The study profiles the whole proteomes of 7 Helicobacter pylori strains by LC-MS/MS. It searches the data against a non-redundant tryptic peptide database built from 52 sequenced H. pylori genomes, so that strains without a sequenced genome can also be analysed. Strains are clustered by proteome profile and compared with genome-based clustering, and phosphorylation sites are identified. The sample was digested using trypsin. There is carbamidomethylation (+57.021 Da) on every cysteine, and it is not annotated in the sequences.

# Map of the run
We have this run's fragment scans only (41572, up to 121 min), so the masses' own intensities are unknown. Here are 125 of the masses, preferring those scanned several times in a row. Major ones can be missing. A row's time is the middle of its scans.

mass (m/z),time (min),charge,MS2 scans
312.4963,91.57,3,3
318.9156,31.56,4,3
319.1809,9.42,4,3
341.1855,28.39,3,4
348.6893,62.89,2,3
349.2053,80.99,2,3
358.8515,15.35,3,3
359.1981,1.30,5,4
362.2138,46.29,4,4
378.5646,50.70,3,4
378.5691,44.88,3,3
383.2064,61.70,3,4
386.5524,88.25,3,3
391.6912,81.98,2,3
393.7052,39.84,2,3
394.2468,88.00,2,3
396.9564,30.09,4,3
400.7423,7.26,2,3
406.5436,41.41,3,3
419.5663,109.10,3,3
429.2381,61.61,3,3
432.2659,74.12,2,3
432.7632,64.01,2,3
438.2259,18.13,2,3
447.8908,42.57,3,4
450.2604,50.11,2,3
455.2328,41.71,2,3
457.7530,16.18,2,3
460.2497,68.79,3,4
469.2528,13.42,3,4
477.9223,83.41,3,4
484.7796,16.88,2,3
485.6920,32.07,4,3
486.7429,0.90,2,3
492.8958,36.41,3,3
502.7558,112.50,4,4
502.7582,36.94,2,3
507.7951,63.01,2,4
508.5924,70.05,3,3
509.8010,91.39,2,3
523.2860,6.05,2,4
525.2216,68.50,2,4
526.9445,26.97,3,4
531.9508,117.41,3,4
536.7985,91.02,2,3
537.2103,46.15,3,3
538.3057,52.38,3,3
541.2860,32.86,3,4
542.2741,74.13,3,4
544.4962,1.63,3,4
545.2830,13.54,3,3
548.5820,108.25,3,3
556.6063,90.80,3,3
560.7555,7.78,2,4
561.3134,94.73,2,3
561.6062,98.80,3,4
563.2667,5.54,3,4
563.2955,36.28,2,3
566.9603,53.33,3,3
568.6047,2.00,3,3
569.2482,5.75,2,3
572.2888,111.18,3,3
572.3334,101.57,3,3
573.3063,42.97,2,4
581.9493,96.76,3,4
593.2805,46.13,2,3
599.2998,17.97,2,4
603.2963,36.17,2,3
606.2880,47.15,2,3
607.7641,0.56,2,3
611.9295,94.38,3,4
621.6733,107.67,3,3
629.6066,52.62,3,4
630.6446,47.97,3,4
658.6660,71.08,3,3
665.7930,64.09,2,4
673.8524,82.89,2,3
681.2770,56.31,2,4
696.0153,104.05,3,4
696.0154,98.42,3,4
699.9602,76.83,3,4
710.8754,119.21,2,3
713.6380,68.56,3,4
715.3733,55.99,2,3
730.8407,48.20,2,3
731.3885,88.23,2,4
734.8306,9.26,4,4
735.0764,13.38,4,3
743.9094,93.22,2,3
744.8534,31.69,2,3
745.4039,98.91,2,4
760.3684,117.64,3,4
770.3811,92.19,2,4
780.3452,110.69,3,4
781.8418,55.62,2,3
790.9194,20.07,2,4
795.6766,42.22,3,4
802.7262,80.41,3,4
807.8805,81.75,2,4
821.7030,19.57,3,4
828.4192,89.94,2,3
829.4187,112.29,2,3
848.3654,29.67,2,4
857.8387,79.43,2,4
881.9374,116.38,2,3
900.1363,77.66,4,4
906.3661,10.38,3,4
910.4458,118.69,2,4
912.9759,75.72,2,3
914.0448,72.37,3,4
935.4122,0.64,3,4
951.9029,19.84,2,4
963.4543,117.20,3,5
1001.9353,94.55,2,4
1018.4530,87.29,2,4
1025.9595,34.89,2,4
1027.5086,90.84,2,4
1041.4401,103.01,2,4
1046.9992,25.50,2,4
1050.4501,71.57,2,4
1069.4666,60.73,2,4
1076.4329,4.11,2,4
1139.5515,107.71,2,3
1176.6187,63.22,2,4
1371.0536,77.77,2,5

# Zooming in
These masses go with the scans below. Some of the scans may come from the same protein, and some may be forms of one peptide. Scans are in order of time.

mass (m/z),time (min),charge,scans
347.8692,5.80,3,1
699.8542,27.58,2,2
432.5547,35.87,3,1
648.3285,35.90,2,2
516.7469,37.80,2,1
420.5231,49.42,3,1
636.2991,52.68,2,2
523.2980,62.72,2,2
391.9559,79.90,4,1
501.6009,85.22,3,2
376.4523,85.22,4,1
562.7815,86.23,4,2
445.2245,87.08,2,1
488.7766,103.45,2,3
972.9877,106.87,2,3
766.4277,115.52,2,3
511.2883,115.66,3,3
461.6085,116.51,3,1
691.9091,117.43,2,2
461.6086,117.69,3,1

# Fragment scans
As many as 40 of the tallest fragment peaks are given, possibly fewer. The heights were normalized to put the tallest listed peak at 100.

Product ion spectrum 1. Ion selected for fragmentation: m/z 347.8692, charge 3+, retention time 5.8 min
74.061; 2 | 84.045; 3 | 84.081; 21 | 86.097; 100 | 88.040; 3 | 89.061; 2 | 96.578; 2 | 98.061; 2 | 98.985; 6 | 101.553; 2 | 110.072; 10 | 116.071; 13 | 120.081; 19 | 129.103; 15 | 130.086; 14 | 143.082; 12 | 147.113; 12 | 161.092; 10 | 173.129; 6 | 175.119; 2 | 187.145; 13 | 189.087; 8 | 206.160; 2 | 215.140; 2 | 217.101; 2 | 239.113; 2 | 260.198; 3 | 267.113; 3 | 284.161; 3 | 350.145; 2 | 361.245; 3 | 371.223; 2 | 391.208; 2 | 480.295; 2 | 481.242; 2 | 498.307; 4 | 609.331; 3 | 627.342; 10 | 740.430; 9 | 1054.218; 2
Suggested sequence: ISTLEHTLK (high, 99%)
Protein: Mechanosensitive ion channel family protein (AM496_00570, A0ABD4B8D3)
Explained peaks:
| m/z | ion |
|---|---|
| 74.061 | y(1)²⁺ |
| 84.045 | imm(E-H2O) |
| 84.081 | imm(K-NH3) |
| 86.097 | imm(L/I) |
| 110.072 | imm(H) |
| 129.103 | y(1)-H2O |
| 130.086 | y(1)-NH3 |
| 147.113 | y(1) |
| 161.092 | internal ST-CO |
| 173.129 | a(2) |
| 187.145 | internal TL-CO |
| 189.087 | internal ST |
| 215.140 | internal TL |
| 239.113 | internal HT |
| 260.198 | y(2) |
| 284.161 | b(3)-H2O |
| 361.245 | y(3) |
| 480.295 | y(4)-H2O |
| 481.242 | internal TLEH |
| 498.307 | y(4) |
| 609.331 | y(5)-H2O |
| 627.342 | y(5) |
| 740.430 | y(6) |

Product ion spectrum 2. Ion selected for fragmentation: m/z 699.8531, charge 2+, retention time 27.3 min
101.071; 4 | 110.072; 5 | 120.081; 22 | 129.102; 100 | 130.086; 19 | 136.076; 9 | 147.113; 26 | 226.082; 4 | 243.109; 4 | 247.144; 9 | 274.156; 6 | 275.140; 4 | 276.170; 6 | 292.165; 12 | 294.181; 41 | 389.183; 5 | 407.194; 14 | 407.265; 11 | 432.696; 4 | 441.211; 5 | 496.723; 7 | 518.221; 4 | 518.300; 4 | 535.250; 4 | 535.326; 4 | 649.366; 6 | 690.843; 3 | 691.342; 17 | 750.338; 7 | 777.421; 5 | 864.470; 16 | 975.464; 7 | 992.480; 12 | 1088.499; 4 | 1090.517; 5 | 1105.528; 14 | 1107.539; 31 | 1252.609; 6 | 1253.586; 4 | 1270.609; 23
Suggested sequence: KYDQSQNQLFK (high, 99%)
Protein: Aliphatic amidase (amiE, O25067)
Explained peaks:
| m/z | ion |
|---|---|
| 101.071 | imm(Q) |
| 120.081 | imm(F) |
| 129.102 | y(1)-H2O |
| 130.086 | y(1)-NH3 |
| 136.076 | imm(Y) |
| 147.113 | y(1) |
| 243.109 | internal QN |
| 274.156 | b(2)-H2O |
| 275.140 | b(2)-NH3 |
| 276.170 | y(2)-H2O |
| 292.165 | b(2) |
| 294.181 | y(2) |
| 389.183 | b(3)-H2O |
| 407.194 | b(3) |
| 407.265 | y(3) |
| 432.696 | b(7)²⁺ |
| 496.723 | b(8)²⁺ |
| 518.221 | b(4)-NH3 |
| 518.300 | y(4)-NH3 |
| 535.250 | b(4) |
| 535.326 | y(4) |
| 649.366 | y(5) |
| 690.843 | prec-H2O²⁺ |
| 691.342 | prec-NH3²⁺ |
| 750.338 | b(6) |
| 777.421 | y(6) |
| 864.470 | y(7) |
| 1088.499 | b(9)-NH3 |
| 1090.517 | y(9)-NH3 |
| 1105.528 | b(9) |
| 1107.539 | y(9) |
| 1252.609 | b(10) |
| 1253.586 | y(10)-NH3 |
| 1270.609 | y(10) |

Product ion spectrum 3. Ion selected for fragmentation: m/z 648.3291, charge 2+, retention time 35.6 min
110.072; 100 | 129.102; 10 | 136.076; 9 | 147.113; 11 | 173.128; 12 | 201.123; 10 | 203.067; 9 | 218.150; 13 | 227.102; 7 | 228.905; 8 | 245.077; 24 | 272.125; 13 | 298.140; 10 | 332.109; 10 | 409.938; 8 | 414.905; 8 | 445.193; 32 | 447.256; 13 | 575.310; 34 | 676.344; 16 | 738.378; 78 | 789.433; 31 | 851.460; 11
Suggested sequence: LSDEIYQTQAK (high, 99%)
Protein: Mechanosensitive ion channel family protein (AM496_00570, A0ABD4B8D3)
Explained peaks:
| m/z | ion |
|---|---|
| 129.102 | y(1)-H2O |
| 136.076 | imm(Y) |
| 147.113 | y(1) |
| 173.128 | a(2) |
| 201.123 | b(2) |
| 203.067 | internal SD |
| 218.150 | y(2) |
| 245.077 | internal DE |
| 298.140 | b(3)-H2O |
| 332.109 | internal SDE |
| 445.193 | b(4) |
| 447.256 | y(4) |
| 575.310 | y(5) |
| 738.378 | y(6) |
| 851.460 | y(7) |

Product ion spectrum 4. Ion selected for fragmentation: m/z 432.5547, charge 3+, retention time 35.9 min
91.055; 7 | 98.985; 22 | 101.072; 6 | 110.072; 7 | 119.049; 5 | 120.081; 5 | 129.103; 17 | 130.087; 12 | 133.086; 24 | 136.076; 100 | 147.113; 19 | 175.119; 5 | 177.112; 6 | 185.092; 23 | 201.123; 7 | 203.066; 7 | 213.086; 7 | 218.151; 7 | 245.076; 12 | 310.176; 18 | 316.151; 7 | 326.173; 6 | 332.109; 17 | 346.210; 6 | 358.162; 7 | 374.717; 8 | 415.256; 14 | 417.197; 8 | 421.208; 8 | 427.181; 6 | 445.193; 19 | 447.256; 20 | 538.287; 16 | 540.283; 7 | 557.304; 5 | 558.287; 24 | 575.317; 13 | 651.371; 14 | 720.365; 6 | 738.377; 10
The same neutral mass as scan 3, at another charge and at about the same time. Shared peaks include that scan's b(2), b(4), y(1), y(2), y(4), y(5) and y(6).
Suggested sequence: LSDEIYQTQAK (high, 99%)
Protein: Mechanosensitive ion channel family protein (AM496_00570, A0ABD4B8D3)
Explained peaks:
| m/z | ion |
|---|---|
| 101.072 | imm(Q) |
| 129.103 | y(1)-H2O |
| 130.087 | y(1)-NH3 |
| 136.076 | imm(Y) |
| 147.113 | y(1) |
| 201.123 | b(2) |
| 203.066 | internal SD |
| 218.151 | y(2) |
| 245.076 | internal DE |
| 316.151 | b(3) |
| 332.109 | internal SDE |
| 346.210 | y(3) |
| 358.162 | internal DEI |
| 417.197 | a(4) |
| 427.181 | b(4)-H2O |
| 445.193 | b(4) |
| 447.256 | y(4) |
| 557.304 | y(5)-H2O |
| 575.317 | y(5) |
| 720.365 | y(6)-H2O |
| 738.377 | y(6) |

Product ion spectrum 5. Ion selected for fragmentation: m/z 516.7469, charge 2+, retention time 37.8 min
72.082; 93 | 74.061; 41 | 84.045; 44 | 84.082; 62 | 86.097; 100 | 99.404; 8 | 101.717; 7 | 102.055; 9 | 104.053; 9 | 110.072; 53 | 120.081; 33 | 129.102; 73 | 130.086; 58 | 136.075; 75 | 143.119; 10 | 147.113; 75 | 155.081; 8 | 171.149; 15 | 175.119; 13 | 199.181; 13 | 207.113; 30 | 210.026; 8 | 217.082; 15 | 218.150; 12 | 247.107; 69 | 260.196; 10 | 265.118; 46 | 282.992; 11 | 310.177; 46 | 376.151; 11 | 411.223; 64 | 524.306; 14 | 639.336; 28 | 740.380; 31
Suggested sequence: EYTDITYK (high, 99%)
Protein: Mechanosensitive ion channel family protein (AM496_00570, A0ABD4B8D3)
Explained peaks:
| m/z | ion |
|---|---|
| 74.061 | imm(T) |
| 84.045 | imm(E-H2O) |
| 84.082 | imm(K-NH3) |
| 86.097 | imm(L/I) |
| 102.055 | a(1) |
| 129.102 | y(1)-H2O |
| 130.086 | y(1)-NH3 |
| 136.075 | imm(Y) |
| 147.113 | y(1) |
| 217.082 | internal TD |
| 265.118 | a(2) |
| 310.177 | y(2) |
| 376.151 | b(3)-H2O |
| 411.223 | y(3) |
| 524.306 | y(4) |
| 639.336 | y(5) |
| 740.380 | y(6) |

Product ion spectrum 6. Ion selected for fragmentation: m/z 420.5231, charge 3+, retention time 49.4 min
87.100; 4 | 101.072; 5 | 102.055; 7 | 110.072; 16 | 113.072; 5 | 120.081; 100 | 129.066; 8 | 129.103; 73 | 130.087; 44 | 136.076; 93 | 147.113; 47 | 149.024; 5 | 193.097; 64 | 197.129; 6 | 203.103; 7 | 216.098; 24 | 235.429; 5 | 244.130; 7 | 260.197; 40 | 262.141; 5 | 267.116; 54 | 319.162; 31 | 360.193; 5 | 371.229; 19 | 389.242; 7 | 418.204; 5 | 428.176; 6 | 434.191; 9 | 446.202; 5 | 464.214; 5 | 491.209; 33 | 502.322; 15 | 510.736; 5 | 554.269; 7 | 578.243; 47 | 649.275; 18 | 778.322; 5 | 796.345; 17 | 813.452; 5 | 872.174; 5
Suggested sequence: GYSGVFASGDGDK (high, 99%)
Protein: Aliphatic amidase (amiE, O25067)
Explained peaks:
| m/z | ion |
|---|---|
| 120.081 | imm(F) |
| 129.103 | y(1)-H2O |
| 130.087 | y(1)-NH3 |
| 136.076 | imm(Y) |
| 147.113 | y(1) |
| 193.097 | a(2) |
| 216.098 | internal ASG |
| 244.130 | y(2)-H2O |
| 262.141 | y(2) |
| 319.162 | y(3) |
| 434.191 | y(4) |
| 446.202 | b(5)-H2O |
| 464.214 | b(5) |
| 491.209 | y(5) |
| 578.243 | y(6) |
| 649.275 | y(7) |
| 778.322 | y(8)-H2O |
| 796.345 | y(8) |

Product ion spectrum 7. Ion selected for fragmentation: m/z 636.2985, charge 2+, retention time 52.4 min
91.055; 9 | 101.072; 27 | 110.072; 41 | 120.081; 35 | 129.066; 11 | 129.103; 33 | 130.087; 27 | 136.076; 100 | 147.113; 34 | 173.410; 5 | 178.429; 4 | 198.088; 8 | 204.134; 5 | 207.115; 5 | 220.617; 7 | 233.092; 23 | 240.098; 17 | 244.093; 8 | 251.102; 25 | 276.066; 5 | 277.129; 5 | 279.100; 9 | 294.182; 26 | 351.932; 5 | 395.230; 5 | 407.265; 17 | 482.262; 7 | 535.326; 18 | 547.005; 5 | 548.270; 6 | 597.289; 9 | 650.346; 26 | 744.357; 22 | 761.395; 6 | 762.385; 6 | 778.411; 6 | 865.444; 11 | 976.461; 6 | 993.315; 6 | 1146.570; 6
Against scan 2, the neutral mass is about 127.11 Da lighter. The peaks in common include that scan's y(1), y(2), y(3) and y(4).
Suggested sequence: YDQSQN(+0.98)QLFK (fairly high, 95%)
Protein: Aliphatic amidase (amiE, O25067)
Explained peaks:
| m/z | ion |
|---|---|
| 101.072 | imm(Q) |
| 120.081 | imm(F) |
| 129.103 | y(1)-H2O |
| 130.087 | y(1)-NH3 |
| 136.076 | imm(Y) |
| 147.113 | y(1) |
| 244.093 | internal DQ |
| 251.102 | a(2) |
| 279.100 | b(2) |
| 294.182 | y(2) |
| 407.265 | y(3) |
| 535.326 | y(4) |
| 650.346 | y(5) |
| 778.411 | y(6) |
| 865.444 | y(7) |

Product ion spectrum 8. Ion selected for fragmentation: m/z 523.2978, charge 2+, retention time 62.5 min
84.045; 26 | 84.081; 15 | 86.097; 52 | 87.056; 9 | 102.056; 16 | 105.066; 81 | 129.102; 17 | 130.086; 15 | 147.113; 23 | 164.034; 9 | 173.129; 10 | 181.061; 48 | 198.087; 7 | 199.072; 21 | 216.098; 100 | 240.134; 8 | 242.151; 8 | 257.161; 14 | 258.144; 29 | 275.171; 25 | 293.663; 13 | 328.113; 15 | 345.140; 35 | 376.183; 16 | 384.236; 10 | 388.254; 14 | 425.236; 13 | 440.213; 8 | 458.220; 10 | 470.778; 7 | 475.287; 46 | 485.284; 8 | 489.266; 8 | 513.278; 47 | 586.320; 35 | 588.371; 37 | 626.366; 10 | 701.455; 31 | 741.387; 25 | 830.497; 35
Suggested sequence: SQEILSIQK (low, 50%); else SQELLSIQK (low, 50%)
Protein: Mechanosensitive ion channel family protein (AM496_00570, A0ABD4B8D3)
Explained peaks, assuming the first:
| m/z | ion |
|---|---|
| 84.045 | imm(E-H2O) |
| 84.081 | imm(K-NH3) |
| 86.097 | imm(L/I) |
| 102.056 | imm(E) |
| 129.102 | y(1)-H2O |
| 130.086 | y(1)-NH3 |
| 147.113 | y(1) |
| 198.087 | b(2)-H2O |
| 199.072 | b(2)-NH3 |
| 216.098 | b(2) |
| 242.151 | internal IQ |
| 257.161 | y(2)-H2O |
| 258.144 | y(2)-NH3 |
| 275.171 | y(2) |
| 328.113 | b(3)-NH3 |
| 345.140 | b(3) |
| 388.254 | y(3) |
| 440.213 | b(4)-H2O |
| 458.220 | b(4) |
| 470.778 | y(8)-H2O²⁺ |
| 475.287 | y(4) |
| 588.371 | y(5) |
| 701.455 | y(6) |
| 830.497 | y(7) |
Probable co-eluting peptide: RLNELDENPINDK/3 at m/z 523.93, with y(3) 376.183, b(3) 384.236, y(4) 489.266, b(4) 513.278, y(5) 586.320, b(6) 741.387

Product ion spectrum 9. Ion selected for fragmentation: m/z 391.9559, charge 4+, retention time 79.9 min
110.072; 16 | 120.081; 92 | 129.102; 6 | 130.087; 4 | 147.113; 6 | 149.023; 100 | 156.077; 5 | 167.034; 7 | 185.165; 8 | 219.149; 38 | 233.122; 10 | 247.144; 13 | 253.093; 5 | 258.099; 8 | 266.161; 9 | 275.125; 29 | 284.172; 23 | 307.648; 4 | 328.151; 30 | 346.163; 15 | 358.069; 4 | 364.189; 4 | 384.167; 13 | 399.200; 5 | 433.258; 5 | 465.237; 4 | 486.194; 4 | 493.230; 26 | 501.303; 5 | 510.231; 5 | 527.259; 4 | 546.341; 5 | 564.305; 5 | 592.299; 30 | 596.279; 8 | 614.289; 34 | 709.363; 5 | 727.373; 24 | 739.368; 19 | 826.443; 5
Suggested sequence: HHAFVFVLSQDHK (high, 99%)
Protein: Ribosome-binding factor A (rbfA, A0A086RVD3)
Explained peaks:
| m/z | ion |
|---|---|
| 110.072 | imm(H) |
| 120.081 | imm(F) |
| 129.102 | y(1)-H2O |
| 130.087 | y(1)-NH3 |
| 147.113 | y(1) |
| 219.149 | internal FV-CO |
| 247.144 | internal FV |
| 253.093 | internal DH |
| 266.161 | y(2)-H2O |
| 275.125 | b(2) |
| 284.172 | y(2) |
| 307.648 | y(5)²⁺ |
| 328.151 | b(3)-H2O |
| 346.163 | b(3) |
| 364.189 | y(6)²⁺ |
| 399.200 | y(3) |
| 465.237 | a(4) |
| 493.230 | b(4) |
| 510.231 | y(4)-NH3 |
| 527.259 | y(4) |
| 564.305 | a(5) |
| 592.299 | b(5) |
| 596.279 | y(5)-H2O |
| 614.289 | y(5) |
| 709.363 | y(6)-H2O |
| 727.373 | y(6) |
| 739.368 | b(6) |
| 826.443 | y(7) |

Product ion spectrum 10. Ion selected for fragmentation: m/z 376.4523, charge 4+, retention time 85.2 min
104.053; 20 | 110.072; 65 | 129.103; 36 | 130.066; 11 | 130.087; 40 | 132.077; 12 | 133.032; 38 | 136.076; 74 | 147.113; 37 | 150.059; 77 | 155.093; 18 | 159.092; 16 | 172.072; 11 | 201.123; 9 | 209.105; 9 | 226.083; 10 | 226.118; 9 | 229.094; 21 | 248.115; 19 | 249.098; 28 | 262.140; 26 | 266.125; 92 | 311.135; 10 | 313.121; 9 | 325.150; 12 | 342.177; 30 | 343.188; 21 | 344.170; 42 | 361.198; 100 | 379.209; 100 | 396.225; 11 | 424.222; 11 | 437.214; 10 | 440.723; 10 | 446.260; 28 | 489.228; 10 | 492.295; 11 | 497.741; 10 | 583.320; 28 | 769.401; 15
Suggested sequence: HQLLNQWHALDK (high, 99%)
Protein: Mechanosensitive ion channel family protein (AM496_00570, A0ABD4B8D3)
Explained peaks:
| m/z | ion |
|---|---|
| 110.072 | imm(H) |
| 129.103 | y(1)-H2O |
| 130.087 | y(1)-NH3 |
| 147.113 | y(1) |
| 159.092 | imm(W) |
| 209.105 | internal HA |
| 248.115 | b(2)-H2O |
| 249.098 | b(2)-NH3 |
| 262.140 | y(2) |
| 266.125 | b(2) |
| 361.198 | b(3)-H2O |
| 379.209 | b(3) |
| 437.214 | internal HALD |
| 440.723 | y(7)-NH3²⁺ |
| 446.260 | y(4) |
| 492.295 | b(4) |
| 497.741 | y(8)-NH3²⁺ |
| 583.320 | y(5) |
| 769.401 | y(6) |

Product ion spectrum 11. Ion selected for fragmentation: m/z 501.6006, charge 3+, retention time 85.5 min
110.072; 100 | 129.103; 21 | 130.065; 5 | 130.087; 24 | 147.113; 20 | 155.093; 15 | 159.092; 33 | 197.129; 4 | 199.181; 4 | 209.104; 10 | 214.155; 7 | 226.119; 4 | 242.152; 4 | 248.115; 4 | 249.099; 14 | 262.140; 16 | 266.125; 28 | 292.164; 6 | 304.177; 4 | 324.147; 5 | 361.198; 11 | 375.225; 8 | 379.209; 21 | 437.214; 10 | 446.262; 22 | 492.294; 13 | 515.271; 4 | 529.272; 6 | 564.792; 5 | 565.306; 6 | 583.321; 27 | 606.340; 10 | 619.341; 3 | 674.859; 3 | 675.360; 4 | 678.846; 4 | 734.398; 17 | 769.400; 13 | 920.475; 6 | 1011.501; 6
Same neutral mass as scan 10, at another charge and at about the same time. The peaks in common include scan 10's b(2), b(3), b(4), y(1), y(2), y(4), y(5) and y(6).
Suggested sequence: HQLLNQWHALDK (high, 99%)
Protein: Mechanosensitive ion channel family protein (AM496_00570, A0ABD4B8D3)
Explained peaks:
| m/z | ion |
|---|---|
| 110.072 | imm(H) |
| 129.103 | y(1)-H2O |
| 130.087 | y(1)-NH3 |
| 147.113 | y(1) |
| 159.092 | imm(W) |
| 209.104 | internal HA |
| 214.155 | internal QL-CO |
| 242.152 | internal QL |
| 248.115 | b(2)-H2O |
| 249.099 | b(2)-NH3 |
| 262.140 | y(2) |
| 266.125 | b(2) |
| 292.164 | y(5)²⁺ |
| 324.147 | internal WH |
| 361.198 | b(3)-H2O |
| 375.225 | y(3) |
| 379.209 | b(3) |
| 437.214 | internal HALD |
| 446.262 | y(4) |
| 492.294 | b(4) |
| 529.272 | b(8)²⁺ |
| 564.792 | b(9)²⁺ |
| 565.306 | y(5)-H2O |
| 583.321 | y(5) |
| 606.340 | b(5) |
| 619.341 | y(10)²⁺ |
| 674.859 | y(11)-NH3²⁺ |
| 675.360 | y(11)-NH3²⁺ iso1 |
| 678.846 | b(11)²⁺ |
| 734.398 | b(6) |
| 769.400 | y(6) |
| 920.475 | b(7) |
| 1011.501 | y(8) |

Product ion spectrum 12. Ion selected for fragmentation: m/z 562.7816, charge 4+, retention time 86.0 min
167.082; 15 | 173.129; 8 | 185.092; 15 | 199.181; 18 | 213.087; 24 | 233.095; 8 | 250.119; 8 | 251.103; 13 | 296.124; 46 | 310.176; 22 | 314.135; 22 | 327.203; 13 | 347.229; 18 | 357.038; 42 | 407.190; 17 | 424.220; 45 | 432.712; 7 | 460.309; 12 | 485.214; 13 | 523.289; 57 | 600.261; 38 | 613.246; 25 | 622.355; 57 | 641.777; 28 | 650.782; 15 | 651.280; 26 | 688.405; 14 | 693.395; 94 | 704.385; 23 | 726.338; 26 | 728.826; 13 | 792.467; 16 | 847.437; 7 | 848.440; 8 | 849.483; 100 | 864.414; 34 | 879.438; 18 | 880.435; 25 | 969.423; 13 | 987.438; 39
Suggested sequence: M(+15.99)RHGDISSSPDTVGVAVVNYK (high, 99%)
Protein: Aliphatic amidase (amiE, O25067)
Explained peaks:
| m/z | ion |
|---|---|
| 167.082 | internal SP-H2O |
| 185.092 | internal SP |
| 213.087 | internal PD |
| 296.124 | internal PDT-H2O |
| 310.176 | y(2) |
| 314.135 | internal PDT |
| 327.203 | internal VGVA |
| 407.190 | b(7)²⁺ |
| 424.220 | y(3) |
| 485.214 | b(9)-H2O²⁺ |
| 523.289 | y(4) |
| 600.261 | b(11)²⁺ |
| 613.246 | b(5) |
| 622.355 | y(5) |
| 641.777 | b(12)-H2O²⁺ |
| 650.782 | b(12)²⁺ |
| 693.395 | y(6) |
| 726.338 | b(6) |
| 728.826 | b(14)²⁺ |
| 792.467 | y(7) |
| 849.483 | y(8) |
| 969.423 | b(9)-H2O |
| 987.438 | b(9) |

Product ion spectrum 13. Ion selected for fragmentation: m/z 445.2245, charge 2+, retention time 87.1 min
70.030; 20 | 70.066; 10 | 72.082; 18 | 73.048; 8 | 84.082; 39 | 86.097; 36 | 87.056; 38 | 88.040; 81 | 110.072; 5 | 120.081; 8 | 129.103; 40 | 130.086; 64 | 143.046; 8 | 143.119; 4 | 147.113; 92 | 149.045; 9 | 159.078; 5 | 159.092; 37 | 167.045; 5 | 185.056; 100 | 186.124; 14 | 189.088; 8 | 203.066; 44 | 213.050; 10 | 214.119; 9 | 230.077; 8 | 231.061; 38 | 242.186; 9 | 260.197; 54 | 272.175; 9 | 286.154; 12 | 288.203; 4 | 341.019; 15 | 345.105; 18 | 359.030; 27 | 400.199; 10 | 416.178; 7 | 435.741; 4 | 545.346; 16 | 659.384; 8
Suggested sequence: DDNVWLK (fairly high, 90%)
Protein: Mechanosensitive ion channel family protein (AM496_00570, A0ABD4B8D3)
Explained peaks:
| m/z | ion |
|---|---|
| 72.082 | imm(V) |
| 84.082 | imm(K-NH3) |
| 86.097 | imm(L/I) |
| 87.056 | imm(N) |
| 88.040 | a(1) |
| 129.103 | y(1)-H2O |
| 130.086 | y(1)-NH3 |
| 147.113 | y(1) |
| 159.092 | imm(W) |
| 186.124 | internal NV-CO |
| 203.066 | a(2) |
| 213.050 | b(2)-H2O |
| 214.119 | internal NV |
| 230.077 | internal DN |
| 231.061 | b(2) |
| 242.186 | y(2)-H2O |
| 260.197 | y(2) |
| 286.154 | internal VW |
| 345.105 | b(3) |
| 400.199 | internal NVW |
| 545.346 | y(4) |
| 659.384 | y(5) |

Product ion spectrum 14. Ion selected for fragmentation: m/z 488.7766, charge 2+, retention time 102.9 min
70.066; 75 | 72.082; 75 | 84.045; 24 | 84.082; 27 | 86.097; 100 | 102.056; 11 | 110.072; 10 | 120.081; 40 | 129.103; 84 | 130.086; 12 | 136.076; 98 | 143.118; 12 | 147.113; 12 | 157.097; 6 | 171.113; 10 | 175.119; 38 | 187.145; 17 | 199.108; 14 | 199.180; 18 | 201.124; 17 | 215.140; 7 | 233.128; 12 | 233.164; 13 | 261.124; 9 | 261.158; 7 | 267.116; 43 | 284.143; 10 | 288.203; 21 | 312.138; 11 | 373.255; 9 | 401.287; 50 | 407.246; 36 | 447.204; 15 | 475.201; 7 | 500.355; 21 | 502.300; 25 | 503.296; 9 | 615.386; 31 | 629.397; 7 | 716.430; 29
Suggested sequence: YPTLEVVR (high, 99%)
Protein: Probable GTP-binding protein EngB (engB, A0A7K1NZ81)
Explained peaks:
| m/z | ion |
|---|---|
| 70.066 | imm(P) |
| 72.082 | imm(V) |
| 84.045 | imm(E-H2O) |
| 86.097 | imm(L/I) |
| 102.056 | imm(E) |
| 136.076 | imm(Y) |
| 171.113 | internal PT-CO |
| 175.119 | y(1) |
| 187.145 | internal TL-CO |
| 199.108 | internal PT |
| 215.140 | internal TL |
| 233.128 | a(2) |
| 261.124 | b(2) |
| 373.255 | y(3) |
| 407.246 | y(7)²⁺ |
| 502.300 | y(4) |
| 615.386 | y(5) |
| 716.430 | y(6) |

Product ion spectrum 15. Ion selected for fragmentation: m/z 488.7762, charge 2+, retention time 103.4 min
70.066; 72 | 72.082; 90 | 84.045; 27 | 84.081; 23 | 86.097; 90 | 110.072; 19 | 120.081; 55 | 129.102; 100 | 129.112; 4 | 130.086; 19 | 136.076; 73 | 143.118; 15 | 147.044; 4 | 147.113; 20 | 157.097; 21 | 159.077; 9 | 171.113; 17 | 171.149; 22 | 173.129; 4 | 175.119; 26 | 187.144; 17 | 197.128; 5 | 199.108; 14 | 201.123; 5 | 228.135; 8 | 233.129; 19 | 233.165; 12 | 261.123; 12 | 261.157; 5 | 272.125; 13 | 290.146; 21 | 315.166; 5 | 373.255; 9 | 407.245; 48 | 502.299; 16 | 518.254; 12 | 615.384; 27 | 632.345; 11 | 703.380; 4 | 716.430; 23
Same precursor as scan 14. Shared peaks include scan 14's b(2), y(1), y(3), y(4), y(5), y(6) and y(7)²⁺.
Suggested sequence: YPTLEVVR (high, 99%)
Protein: Probable GTP-binding protein EngB (engB, A0A7K1NZ81)
Explained peaks:
| m/z | ion |
|---|---|
| 70.066 | imm(P) |
| 72.082 | imm(V) |
| 84.045 | imm(E-H2O) |
| 86.097 | imm(L/I) |
| 129.112 | imm(R) |
| 136.076 | imm(Y) |
| 171.113 | internal PT-CO |
| 175.119 | y(1) |
| 199.108 | internal PT |
| 233.129 | a(2) |
| 261.123 | b(2) |
| 373.255 | y(3) |
| 407.245 | y(7)²⁺ |
| 502.299 | y(4) |
| 615.384 | y(5) |
| 716.430 | y(6) |

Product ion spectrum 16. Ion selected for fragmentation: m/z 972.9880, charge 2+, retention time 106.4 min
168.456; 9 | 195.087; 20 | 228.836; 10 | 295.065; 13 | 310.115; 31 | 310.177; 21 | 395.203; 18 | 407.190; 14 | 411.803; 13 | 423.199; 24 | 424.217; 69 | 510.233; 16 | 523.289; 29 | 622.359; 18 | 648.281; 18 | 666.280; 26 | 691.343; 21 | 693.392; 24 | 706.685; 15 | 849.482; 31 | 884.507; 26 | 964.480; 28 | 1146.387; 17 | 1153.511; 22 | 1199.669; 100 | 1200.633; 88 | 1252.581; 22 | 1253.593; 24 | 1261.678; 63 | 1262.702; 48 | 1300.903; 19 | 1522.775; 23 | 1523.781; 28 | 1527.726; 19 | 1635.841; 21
Compared with scan 12, the neutral mass is about 303.14 Da lighter. The peaks in common include that scan's y(2), y(3), y(4), y(5), y(6) and y(8). Moved by the same mass: that scan's b(5) to 310.115 (b(3) here), b(6) to 423.199 (b(4) here).
Suggested sequence: HGDISSSPDTVGVAVVNYK (high, 99%)
Protein: Aliphatic amidase (amiE, O25067)
Explained peaks:
| m/z | ion |
|---|---|
| 195.087 | b(2) |
| 310.115 | b(3) |
| 310.177 | y(2) |
| 395.203 | a(4) |
| 407.190 | y(3)-NH3 |
| 423.199 | b(4) |
| 424.217 | y(3) |
| 510.233 | b(5) |
| 523.289 | y(4) |
| 622.359 | y(5) |
| 666.280 | b(7)-H2O |
| 693.392 | y(6) |
| 849.482 | y(8) |
| 964.480 | prec-NH3²⁺ |
| 1153.511 | b(12) |
| 1252.581 | b(13) |
| 1253.593 | b(13) iso1 |
| 1261.678 | y(12) |
| 1522.775 | y(15) |
| 1523.781 | y(15) iso1 |
| 1635.841 | y(16) |

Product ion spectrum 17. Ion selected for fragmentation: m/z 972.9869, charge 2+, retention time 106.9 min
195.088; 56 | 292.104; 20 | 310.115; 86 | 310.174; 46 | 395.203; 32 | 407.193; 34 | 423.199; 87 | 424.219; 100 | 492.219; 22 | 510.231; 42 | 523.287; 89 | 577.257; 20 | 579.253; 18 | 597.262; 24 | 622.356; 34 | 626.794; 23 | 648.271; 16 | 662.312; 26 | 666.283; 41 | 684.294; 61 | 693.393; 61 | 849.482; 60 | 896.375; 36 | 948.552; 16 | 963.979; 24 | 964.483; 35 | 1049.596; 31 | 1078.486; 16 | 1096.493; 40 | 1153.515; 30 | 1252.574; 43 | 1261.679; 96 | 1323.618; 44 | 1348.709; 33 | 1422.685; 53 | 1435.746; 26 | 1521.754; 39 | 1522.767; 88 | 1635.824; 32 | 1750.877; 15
The same precursor as scan 16. Recurring here: scan 16's y(2), y(3), y(4), y(5), y(6), y(8), y(12) and y(15).
Suggested sequence: HGDISSSPDTVGVAVVNYK (high, 99%)
Protein: Aliphatic amidase (amiE, O25067)
Explained peaks:
| m/z | ion |
|---|---|
| 195.088 | b(2) |
| 292.104 | b(3)-H2O |
| 310.115 | b(3) |
| 310.174 | y(2) |
| 395.203 | a(4) |
| 407.193 | y(3)-NH3 |
| 423.199 | b(4) |
| 424.219 | y(3) |
| 492.219 | b(5)-H2O |
| 510.231 | b(5) |
| 523.287 | y(4) |
| 577.257 | b(12)²⁺ |
| 579.253 | b(6)-H2O |
| 597.262 | b(6) |
| 622.356 | y(5) |
| 626.794 | b(13)²⁺ |
| 662.312 | b(14)²⁺ |
| 666.283 | b(7)-H2O |
| 684.294 | b(7) |
| 693.393 | y(6) |
| 849.482 | y(8) |
| 896.375 | b(9) |
| 948.552 | y(9) |
| 963.979 | prec-H2O²⁺ |
| 964.483 | prec-H2O²⁺ iso1 |
| 1049.596 | y(10) |
| 1078.486 | b(11)-H2O |
| 1096.493 | b(11) |
| 1153.515 | b(12) |
| 1252.574 | b(13) |
| 1261.679 | y(12) |
| 1323.618 | b(14) |
| 1348.709 | y(13) |
| 1422.685 | b(15) |
| 1435.746 | y(14) |
| 1521.754 | b(16) |
| 1522.767 | y(15) |
| 1750.877 | y(17) |

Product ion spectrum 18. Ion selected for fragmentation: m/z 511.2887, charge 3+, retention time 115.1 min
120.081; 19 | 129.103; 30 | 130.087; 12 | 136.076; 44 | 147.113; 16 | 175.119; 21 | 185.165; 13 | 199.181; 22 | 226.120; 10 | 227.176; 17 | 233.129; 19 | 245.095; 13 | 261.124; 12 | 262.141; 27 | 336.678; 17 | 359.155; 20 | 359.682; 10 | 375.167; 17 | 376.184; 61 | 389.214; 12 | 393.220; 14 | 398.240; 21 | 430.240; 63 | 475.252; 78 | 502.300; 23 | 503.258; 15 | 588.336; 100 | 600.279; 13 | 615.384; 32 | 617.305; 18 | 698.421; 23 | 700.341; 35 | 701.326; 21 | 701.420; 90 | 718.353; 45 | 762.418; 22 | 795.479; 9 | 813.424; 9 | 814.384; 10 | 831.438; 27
Suggested sequence: KNPYNTLILVNDK (high, 99%)
Protein: Aliphatic amidase (amiE, O25067)
Explained peaks:
| m/z | ion |
|---|---|
| 129.103 | y(1)-H2O |
| 130.087 | y(1)-NH3 |
| 136.076 | imm(Y) |
| 147.113 | y(1) |
| 199.181 | internal LI-CO |
| 226.120 | b(2)-NH3 |
| 227.176 | internal LI |
| 233.129 | internal PY-CO |
| 261.124 | internal PY |
| 262.141 | y(2) |
| 359.155 | y(3)-NH3 |
| 359.682 | b(6)²⁺ |
| 375.167 | internal NPY |
| 376.184 | y(3) |
| 475.252 | y(4) |
| 503.258 | b(4) |
| 588.336 | y(5) |
| 600.279 | b(5)-NH3 |
| 617.305 | b(5) |
| 700.341 | b(6)-H2O |
| 701.326 | b(6)-NH3 |
| 701.420 | y(6) |
| 718.353 | b(6) |
| 813.424 | b(7)-H2O |
| 831.438 | b(7) |

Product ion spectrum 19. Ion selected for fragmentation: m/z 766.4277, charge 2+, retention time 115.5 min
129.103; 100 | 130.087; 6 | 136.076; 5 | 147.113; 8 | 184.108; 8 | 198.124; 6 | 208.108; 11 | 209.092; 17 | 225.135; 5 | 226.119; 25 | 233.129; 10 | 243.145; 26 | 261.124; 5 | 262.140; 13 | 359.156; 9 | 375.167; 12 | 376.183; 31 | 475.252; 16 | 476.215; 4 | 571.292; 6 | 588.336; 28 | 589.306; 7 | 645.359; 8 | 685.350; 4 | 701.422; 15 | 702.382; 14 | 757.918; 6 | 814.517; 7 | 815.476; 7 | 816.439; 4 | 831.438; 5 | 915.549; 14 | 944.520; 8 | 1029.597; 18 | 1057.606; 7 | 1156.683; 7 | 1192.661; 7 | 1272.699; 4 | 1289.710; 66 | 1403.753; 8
Same neutral mass as scan 18, in a different charge state and at about the same time. Recurring here: scan 18's b(7), y(1), y(2), y(3), y(4), y(5) and y(6).
Suggested sequence: KNPYNTLILVNDK (high, 99%)
Protein: Aliphatic amidase (amiE, O25067)
Explained peaks:
| m/z | ion |
|---|---|
| 129.103 | y(1)-H2O |
| 130.087 | y(1)-NH3 |
| 136.076 | imm(Y) |
| 147.113 | y(1) |
| 225.135 | b(2)-H2O |
| 226.119 | b(2)-NH3 |
| 233.129 | internal PY-CO |
| 243.145 | b(2) |
| 261.124 | internal PY |
| 262.140 | y(2) |
| 359.156 | y(3)-NH3 |
| 375.167 | internal NPY |
| 376.183 | y(3) |
| 475.252 | y(4) |
| 476.215 | internal PYNT |
| 588.336 | y(5) |
| 645.359 | y(11)²⁺ |
| 701.422 | y(6) |
| 702.382 | y(12)²⁺ |
| 757.918 | prec-NH3²⁺ |
| 831.438 | b(7) |
| 915.549 | y(8) |
| 944.520 | b(8) |
| 1029.597 | y(9) |
| 1057.606 | b(9) |
| 1156.683 | b(10) |
| 1192.661 | y(10) |
| 1289.710 | y(11) |
| 1403.753 | y(12) |

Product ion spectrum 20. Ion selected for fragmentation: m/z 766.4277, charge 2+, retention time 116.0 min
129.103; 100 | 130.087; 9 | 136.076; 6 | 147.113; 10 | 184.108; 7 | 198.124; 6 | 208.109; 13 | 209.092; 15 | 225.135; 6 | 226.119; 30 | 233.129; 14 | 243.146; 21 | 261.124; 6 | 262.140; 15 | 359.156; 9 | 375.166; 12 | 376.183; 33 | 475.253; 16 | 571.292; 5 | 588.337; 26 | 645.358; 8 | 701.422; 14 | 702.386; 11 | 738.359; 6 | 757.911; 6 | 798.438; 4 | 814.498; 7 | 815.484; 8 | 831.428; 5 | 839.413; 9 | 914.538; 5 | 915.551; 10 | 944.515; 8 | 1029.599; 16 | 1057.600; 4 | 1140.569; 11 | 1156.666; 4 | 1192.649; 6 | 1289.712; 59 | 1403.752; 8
Same precursor as scan 19. Recurring here: scan 19's y(6), y(8), y(9), y(10), y(11), y(11)²⁺, y(12) and y(12)²⁺.
Suggested sequence: KNPYNTLILVNDK (high, 99%)
Protein: Aliphatic amidase (amiE, O25067)
Explained peaks:
| m/z | ion |
|---|---|
| 129.103 | y(1)-H2O |
| 130.087 | y(1)-NH3 |
| 136.076 | imm(Y) |
| 147.113 | y(1) |
| 225.135 | b(2)-H2O |
| 226.119 | b(2)-NH3 |
| 233.129 | internal PY-CO |
| 243.146 | b(2) |
| 261.124 | internal PY |
| 262.140 | y(2) |
| 359.156 | y(3)-NH3 |
| 375.166 | internal NPY |
| 376.183 | y(3) |
| 475.253 | y(4) |
| 588.337 | y(5) |
| 645.358 | y(11)²⁺ |
| 701.422 | y(6) |
| 702.386 | y(12)²⁺ |
| 757.911 | prec-NH3²⁺ |
| 814.498 | y(7) |
| 831.428 | b(7) |
| 915.551 | y(8) |
| 944.515 | b(8) |
| 1029.599 | y(9) |
| 1057.600 | b(9) |
| 1156.666 | b(10) |
| 1192.649 | y(10) |
| 1289.712 | y(11) |
| 1403.752 | y(12) |

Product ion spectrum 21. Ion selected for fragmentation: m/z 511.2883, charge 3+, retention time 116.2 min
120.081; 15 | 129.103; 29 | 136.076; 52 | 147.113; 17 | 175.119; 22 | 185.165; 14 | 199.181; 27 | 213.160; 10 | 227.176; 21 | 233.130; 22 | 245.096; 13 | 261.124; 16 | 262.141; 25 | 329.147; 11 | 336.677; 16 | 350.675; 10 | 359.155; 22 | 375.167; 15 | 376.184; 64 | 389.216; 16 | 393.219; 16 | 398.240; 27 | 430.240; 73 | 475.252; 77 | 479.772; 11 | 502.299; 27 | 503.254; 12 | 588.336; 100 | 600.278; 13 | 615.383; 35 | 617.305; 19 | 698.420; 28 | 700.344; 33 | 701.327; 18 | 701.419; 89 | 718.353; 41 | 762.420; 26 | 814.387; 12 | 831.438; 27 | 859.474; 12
Same precursor as scan 18. The peaks in common include that scan's b(6), b(7), y(1), y(2), y(3), y(4), y(5) and y(6).
Suggested sequence: KNPYNTLILVNDK (high, 99%)
Protein: Aliphatic amidase (amiE, O25067)
Explained peaks:
| m/z | ion |
|---|---|
| 129.103 | y(1)-H2O |
| 136.076 | imm(Y) |
| 147.113 | y(1) |
| 185.165 | internal LV-CO |
| 199.181 | internal LI-CO |
| 213.160 | internal LV |
| 227.176 | internal LI |
| 262.141 | y(2) |
| 329.147 | internal VND |
| 350.675 | b(6)-H2O²⁺ |
| 359.155 | y(3)-NH3 |
| 375.167 | internal NPY |
| 376.184 | y(3) |
| 475.252 | y(4) |
| 588.336 | y(5) |
| 600.278 | b(5)-NH3 |
| 617.305 | b(5) |
| 700.344 | b(6)-H2O |
| 701.327 | b(6)-NH3 |
| 701.419 | y(6) |
| 718.353 | b(6) |
| 831.438 | b(7) |
Probable co-eluting peptide: YPM(+15.99)LLVDR/2 at m/z 511.77, with y(1) 175.119, b(2) 261.124, y(3) 389.216, y(4) 502.299, y(5) 615.383, y(6) 762.420, y(7) 859.474

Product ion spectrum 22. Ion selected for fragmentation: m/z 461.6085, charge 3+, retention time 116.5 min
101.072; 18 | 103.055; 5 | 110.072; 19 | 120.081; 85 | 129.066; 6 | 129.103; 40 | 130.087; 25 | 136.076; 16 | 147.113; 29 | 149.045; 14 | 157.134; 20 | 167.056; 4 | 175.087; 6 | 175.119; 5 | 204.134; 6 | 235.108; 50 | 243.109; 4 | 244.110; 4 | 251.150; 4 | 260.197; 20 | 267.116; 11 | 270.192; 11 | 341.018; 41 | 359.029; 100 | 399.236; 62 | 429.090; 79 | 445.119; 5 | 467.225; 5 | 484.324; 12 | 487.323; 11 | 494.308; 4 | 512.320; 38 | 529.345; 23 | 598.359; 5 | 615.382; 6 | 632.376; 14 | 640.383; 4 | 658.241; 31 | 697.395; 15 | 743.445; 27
Suggested sequence: RLELQGAQNILK (high, 99%)
Protein: Mechanosensitive ion channel family protein (AM496_00570, A0ABD4B8D3)
Explained peaks:
| m/z | ion |
|---|---|
| 101.072 | imm(Q) |
| 129.103 | y(1)-H2O |
| 130.087 | y(1)-NH3 |
| 147.113 | y(1) |
| 260.197 | y(2) |
| 270.192 | b(2) |
| 399.236 | b(3) |
| 484.324 | a(4) |
| 487.323 | y(4) |
| 494.308 | b(4)-H2O |
| 512.320 | b(4) |
| 598.359 | y(5)-NH3 |
| 615.382 | y(5) |
| 640.383 | b(5) |
| 697.395 | b(6) |
| 743.445 | y(7) |

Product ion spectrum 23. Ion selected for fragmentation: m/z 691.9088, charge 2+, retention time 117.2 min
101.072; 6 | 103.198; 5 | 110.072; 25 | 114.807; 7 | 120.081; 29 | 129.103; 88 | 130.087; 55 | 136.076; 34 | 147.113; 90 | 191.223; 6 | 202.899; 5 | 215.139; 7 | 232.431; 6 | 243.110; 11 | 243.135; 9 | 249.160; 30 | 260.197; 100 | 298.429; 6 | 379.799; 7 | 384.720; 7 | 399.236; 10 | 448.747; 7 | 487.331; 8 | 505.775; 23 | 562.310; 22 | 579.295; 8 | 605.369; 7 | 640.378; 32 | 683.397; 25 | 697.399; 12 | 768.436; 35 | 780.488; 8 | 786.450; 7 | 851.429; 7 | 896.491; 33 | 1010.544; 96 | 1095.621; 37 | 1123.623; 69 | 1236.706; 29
The same neutral mass as scan 22, in a different charge state. The peaks in common include that scan's b(3), b(5), b(6), y(1) and y(2).
Suggested sequence: RLELQGAQNILK (high, 99%)
Protein: Mechanosensitive ion channel family protein (AM496_00570, A0ABD4B8D3)
Explained peaks:
| m/z | ion |
|---|---|
| 101.072 | imm(Q) |
| 129.103 | y(1)-H2O |
| 130.087 | y(1)-NH3 |
| 147.113 | y(1) |
| 215.139 | internal LE-CO |
| 243.110 | internal QN |
| 243.135 | internal LE |
| 260.197 | y(2) |
| 384.720 | b(7)²⁺ |
| 399.236 | b(3) |
| 448.747 | b(8)²⁺ |
| 505.775 | b(9)²⁺ |
| 562.310 | b(10)²⁺ |
| 640.378 | b(5) |
| 683.397 | prec-NH3²⁺ |
| 697.399 | b(6) |
| 768.436 | b(7) |
| 896.491 | b(8) |
| 1010.544 | b(9) |
| 1095.621 | y(10)-H2O |
| 1123.623 | b(10) |
| 1236.706 | b(11) |

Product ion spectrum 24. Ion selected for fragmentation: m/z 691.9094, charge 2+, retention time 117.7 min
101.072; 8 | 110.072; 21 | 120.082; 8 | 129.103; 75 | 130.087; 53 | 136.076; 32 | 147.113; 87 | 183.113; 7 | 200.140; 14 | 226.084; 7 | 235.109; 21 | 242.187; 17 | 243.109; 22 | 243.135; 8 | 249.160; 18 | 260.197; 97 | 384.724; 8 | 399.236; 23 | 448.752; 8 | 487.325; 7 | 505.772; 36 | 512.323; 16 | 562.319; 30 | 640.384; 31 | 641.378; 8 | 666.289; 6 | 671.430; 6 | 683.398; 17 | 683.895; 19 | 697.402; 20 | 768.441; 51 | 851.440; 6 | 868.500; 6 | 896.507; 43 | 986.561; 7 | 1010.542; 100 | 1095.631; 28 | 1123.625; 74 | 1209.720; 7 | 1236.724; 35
The same neutral mass as scan 22, at another charge. Recurring here: that scan's b(3), b(4), b(5), b(6), y(1), y(2) and y(4).
Suggested sequence: RLELQGAQNILK (high, 99%)
Protein: Mechanosensitive ion channel family protein (AM496_00570, A0ABD4B8D3)
Explained peaks:
| m/z | ion |
|---|---|
| 101.072 | imm(Q) |
| 129.103 | y(1)-H2O |
| 130.087 | y(1)-NH3 |
| 147.113 | y(1) |
| 242.187 | y(2)-H2O |
| 243.109 | internal QN |
| 243.135 | internal LE |
| 260.197 | y(2) |
| 384.724 | b(7)²⁺ |
| 399.236 | b(3) |
| 448.752 | b(8)²⁺ |
| 487.325 | y(4) |
| 505.772 | b(9)²⁺ |
| 512.323 | b(4) |
| 562.319 | b(10)²⁺ |
| 640.384 | b(5) |
| 683.398 | prec-NH3²⁺ |
| 683.895 | prec-NH3²⁺ iso1 |
| 697.402 | b(6) |
| 768.441 | b(7) |
| 868.500 | a(8) |
| 896.507 | b(8) |
| 1010.542 | b(9) |
| 1095.631 | y(10)-H2O |
| 1123.625 | b(10) |
| 1236.724 | b(11) |

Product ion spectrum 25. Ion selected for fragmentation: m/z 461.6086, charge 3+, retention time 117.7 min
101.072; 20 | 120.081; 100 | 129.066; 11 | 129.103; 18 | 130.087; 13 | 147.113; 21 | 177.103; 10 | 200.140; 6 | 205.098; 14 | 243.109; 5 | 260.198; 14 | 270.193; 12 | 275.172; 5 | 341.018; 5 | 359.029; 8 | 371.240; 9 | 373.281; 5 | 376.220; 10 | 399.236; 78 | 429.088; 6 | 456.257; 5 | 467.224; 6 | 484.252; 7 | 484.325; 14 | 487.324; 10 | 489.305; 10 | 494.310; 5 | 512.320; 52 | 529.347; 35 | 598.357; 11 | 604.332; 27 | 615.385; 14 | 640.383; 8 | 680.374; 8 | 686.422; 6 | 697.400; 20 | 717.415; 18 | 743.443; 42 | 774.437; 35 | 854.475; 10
The same neutral mass as scan 24, in a different charge state and at about the same time. Recurring here: that scan's b(3), b(4), b(5), b(6), y(1), y(2) and y(4).
Suggested sequence: RLELQGAQNILK (high, 99%)
Protein: Mechanosensitive ion channel family protein (AM496_00570, A0ABD4B8D3)
Explained peaks:
| m/z | ion |
|---|---|
| 101.072 | imm(Q) |
| 129.066 | internal GA |
| 129.103 | y(1)-H2O |
| 130.087 | y(1)-NH3 |
| 147.113 | y(1) |
| 243.109 | internal QN |
| 260.198 | y(2) |
| 270.193 | b(2) |
| 371.240 | a(3) |
| 373.281 | y(3) |
| 399.236 | b(3) |
| 484.325 | a(4) |
| 487.324 | y(4) |
| 494.310 | b(4)-H2O |
| 512.320 | b(4) |
| 598.357 | y(5)-NH3 |
| 615.385 | y(5) |
| 640.383 | b(5) |
| 680.374 | b(6)-NH3 |
| 686.422 | y(6) |
| 697.400 | b(6) |
| 743.443 | y(7) |
| 854.475 | y(8)-NH3 |

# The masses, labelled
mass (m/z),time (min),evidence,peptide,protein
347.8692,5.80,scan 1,ISTLEHTLK,Mechanosensitive ion channel family protein (A0ABD4B8D3)
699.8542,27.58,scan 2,KYDQSQNQLFK,amiE
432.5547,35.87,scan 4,LSDEIYQTQAK,Mechanosensitive ion channel family protein (A0ABD4B8D3)
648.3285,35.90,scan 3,LSDEIYQTQAK,Mechanosensitive ion channel family protein (A0ABD4B8D3)
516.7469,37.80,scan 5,EYTDITYK,Mechanosensitive ion channel family protein (A0ABD4B8D3)
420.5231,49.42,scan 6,GYSGVFASGDGDK,amiE
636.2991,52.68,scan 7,YDQSQN(+0.98)QLFK,amiE
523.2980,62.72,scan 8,SQEILSIQK (I or L uncertain),Mechanosensitive ion channel family protein (A0ABD4B8D3)
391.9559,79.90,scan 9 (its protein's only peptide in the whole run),HHAFVFVLSQDHK,rbfA (rests on one peptide)
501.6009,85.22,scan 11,HQLLNQWHALDK,Mechanosensitive ion channel family protein (A0ABD4B8D3)
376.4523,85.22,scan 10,HQLLNQWHALDK,Mechanosensitive ion channel family protein (A0ABD4B8D3)
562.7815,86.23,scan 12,M(+15.99)RHGDISSSPDTVGVAVVNYK,amiE
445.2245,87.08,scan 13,DDNVWLK,Mechanosensitive ion channel family protein (A0ABD4B8D3)
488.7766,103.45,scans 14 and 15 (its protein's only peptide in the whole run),YPTLEVVR,engB (rests on one peptide)
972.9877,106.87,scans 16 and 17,HGDISSSPDTVGVAVVNYK,amiE
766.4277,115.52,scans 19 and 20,KNPYNTLILVNDK,amiE
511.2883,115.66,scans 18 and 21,KNPYNTLILVNDK,amiE
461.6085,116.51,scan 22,RLELQGAQNILK,Mechanosensitive ion channel family protein (A0ABD4B8D3)
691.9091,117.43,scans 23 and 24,RLELQGAQNILK,Mechanosensitive ion channel family protein (A0ABD4B8D3)
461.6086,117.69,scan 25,RLELQGAQNILK,Mechanosensitive ion channel family protein (A0ABD4B8D3)

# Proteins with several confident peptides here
- Scans 1, 3, 4, 5, 8, 10, 11, 13, 22, 23, 24 and 25: 7 peptides of Mechanosensitive ion channel family protein (AM496_00570, A0ABD4B8D3). These scans cover residues 20-28, 40-46, 82-90, 163-174, 178-200 and 425-432 of its 523 residues.
- Scans 2, 6, 7, 12, 16, 17, 18, 19, 20 and 21: 6 peptides of Aliphatic amidase (amiE, O25067). These scans cover residues 1-21, 112-124, 267-277 and 282-294 of its 339 residues.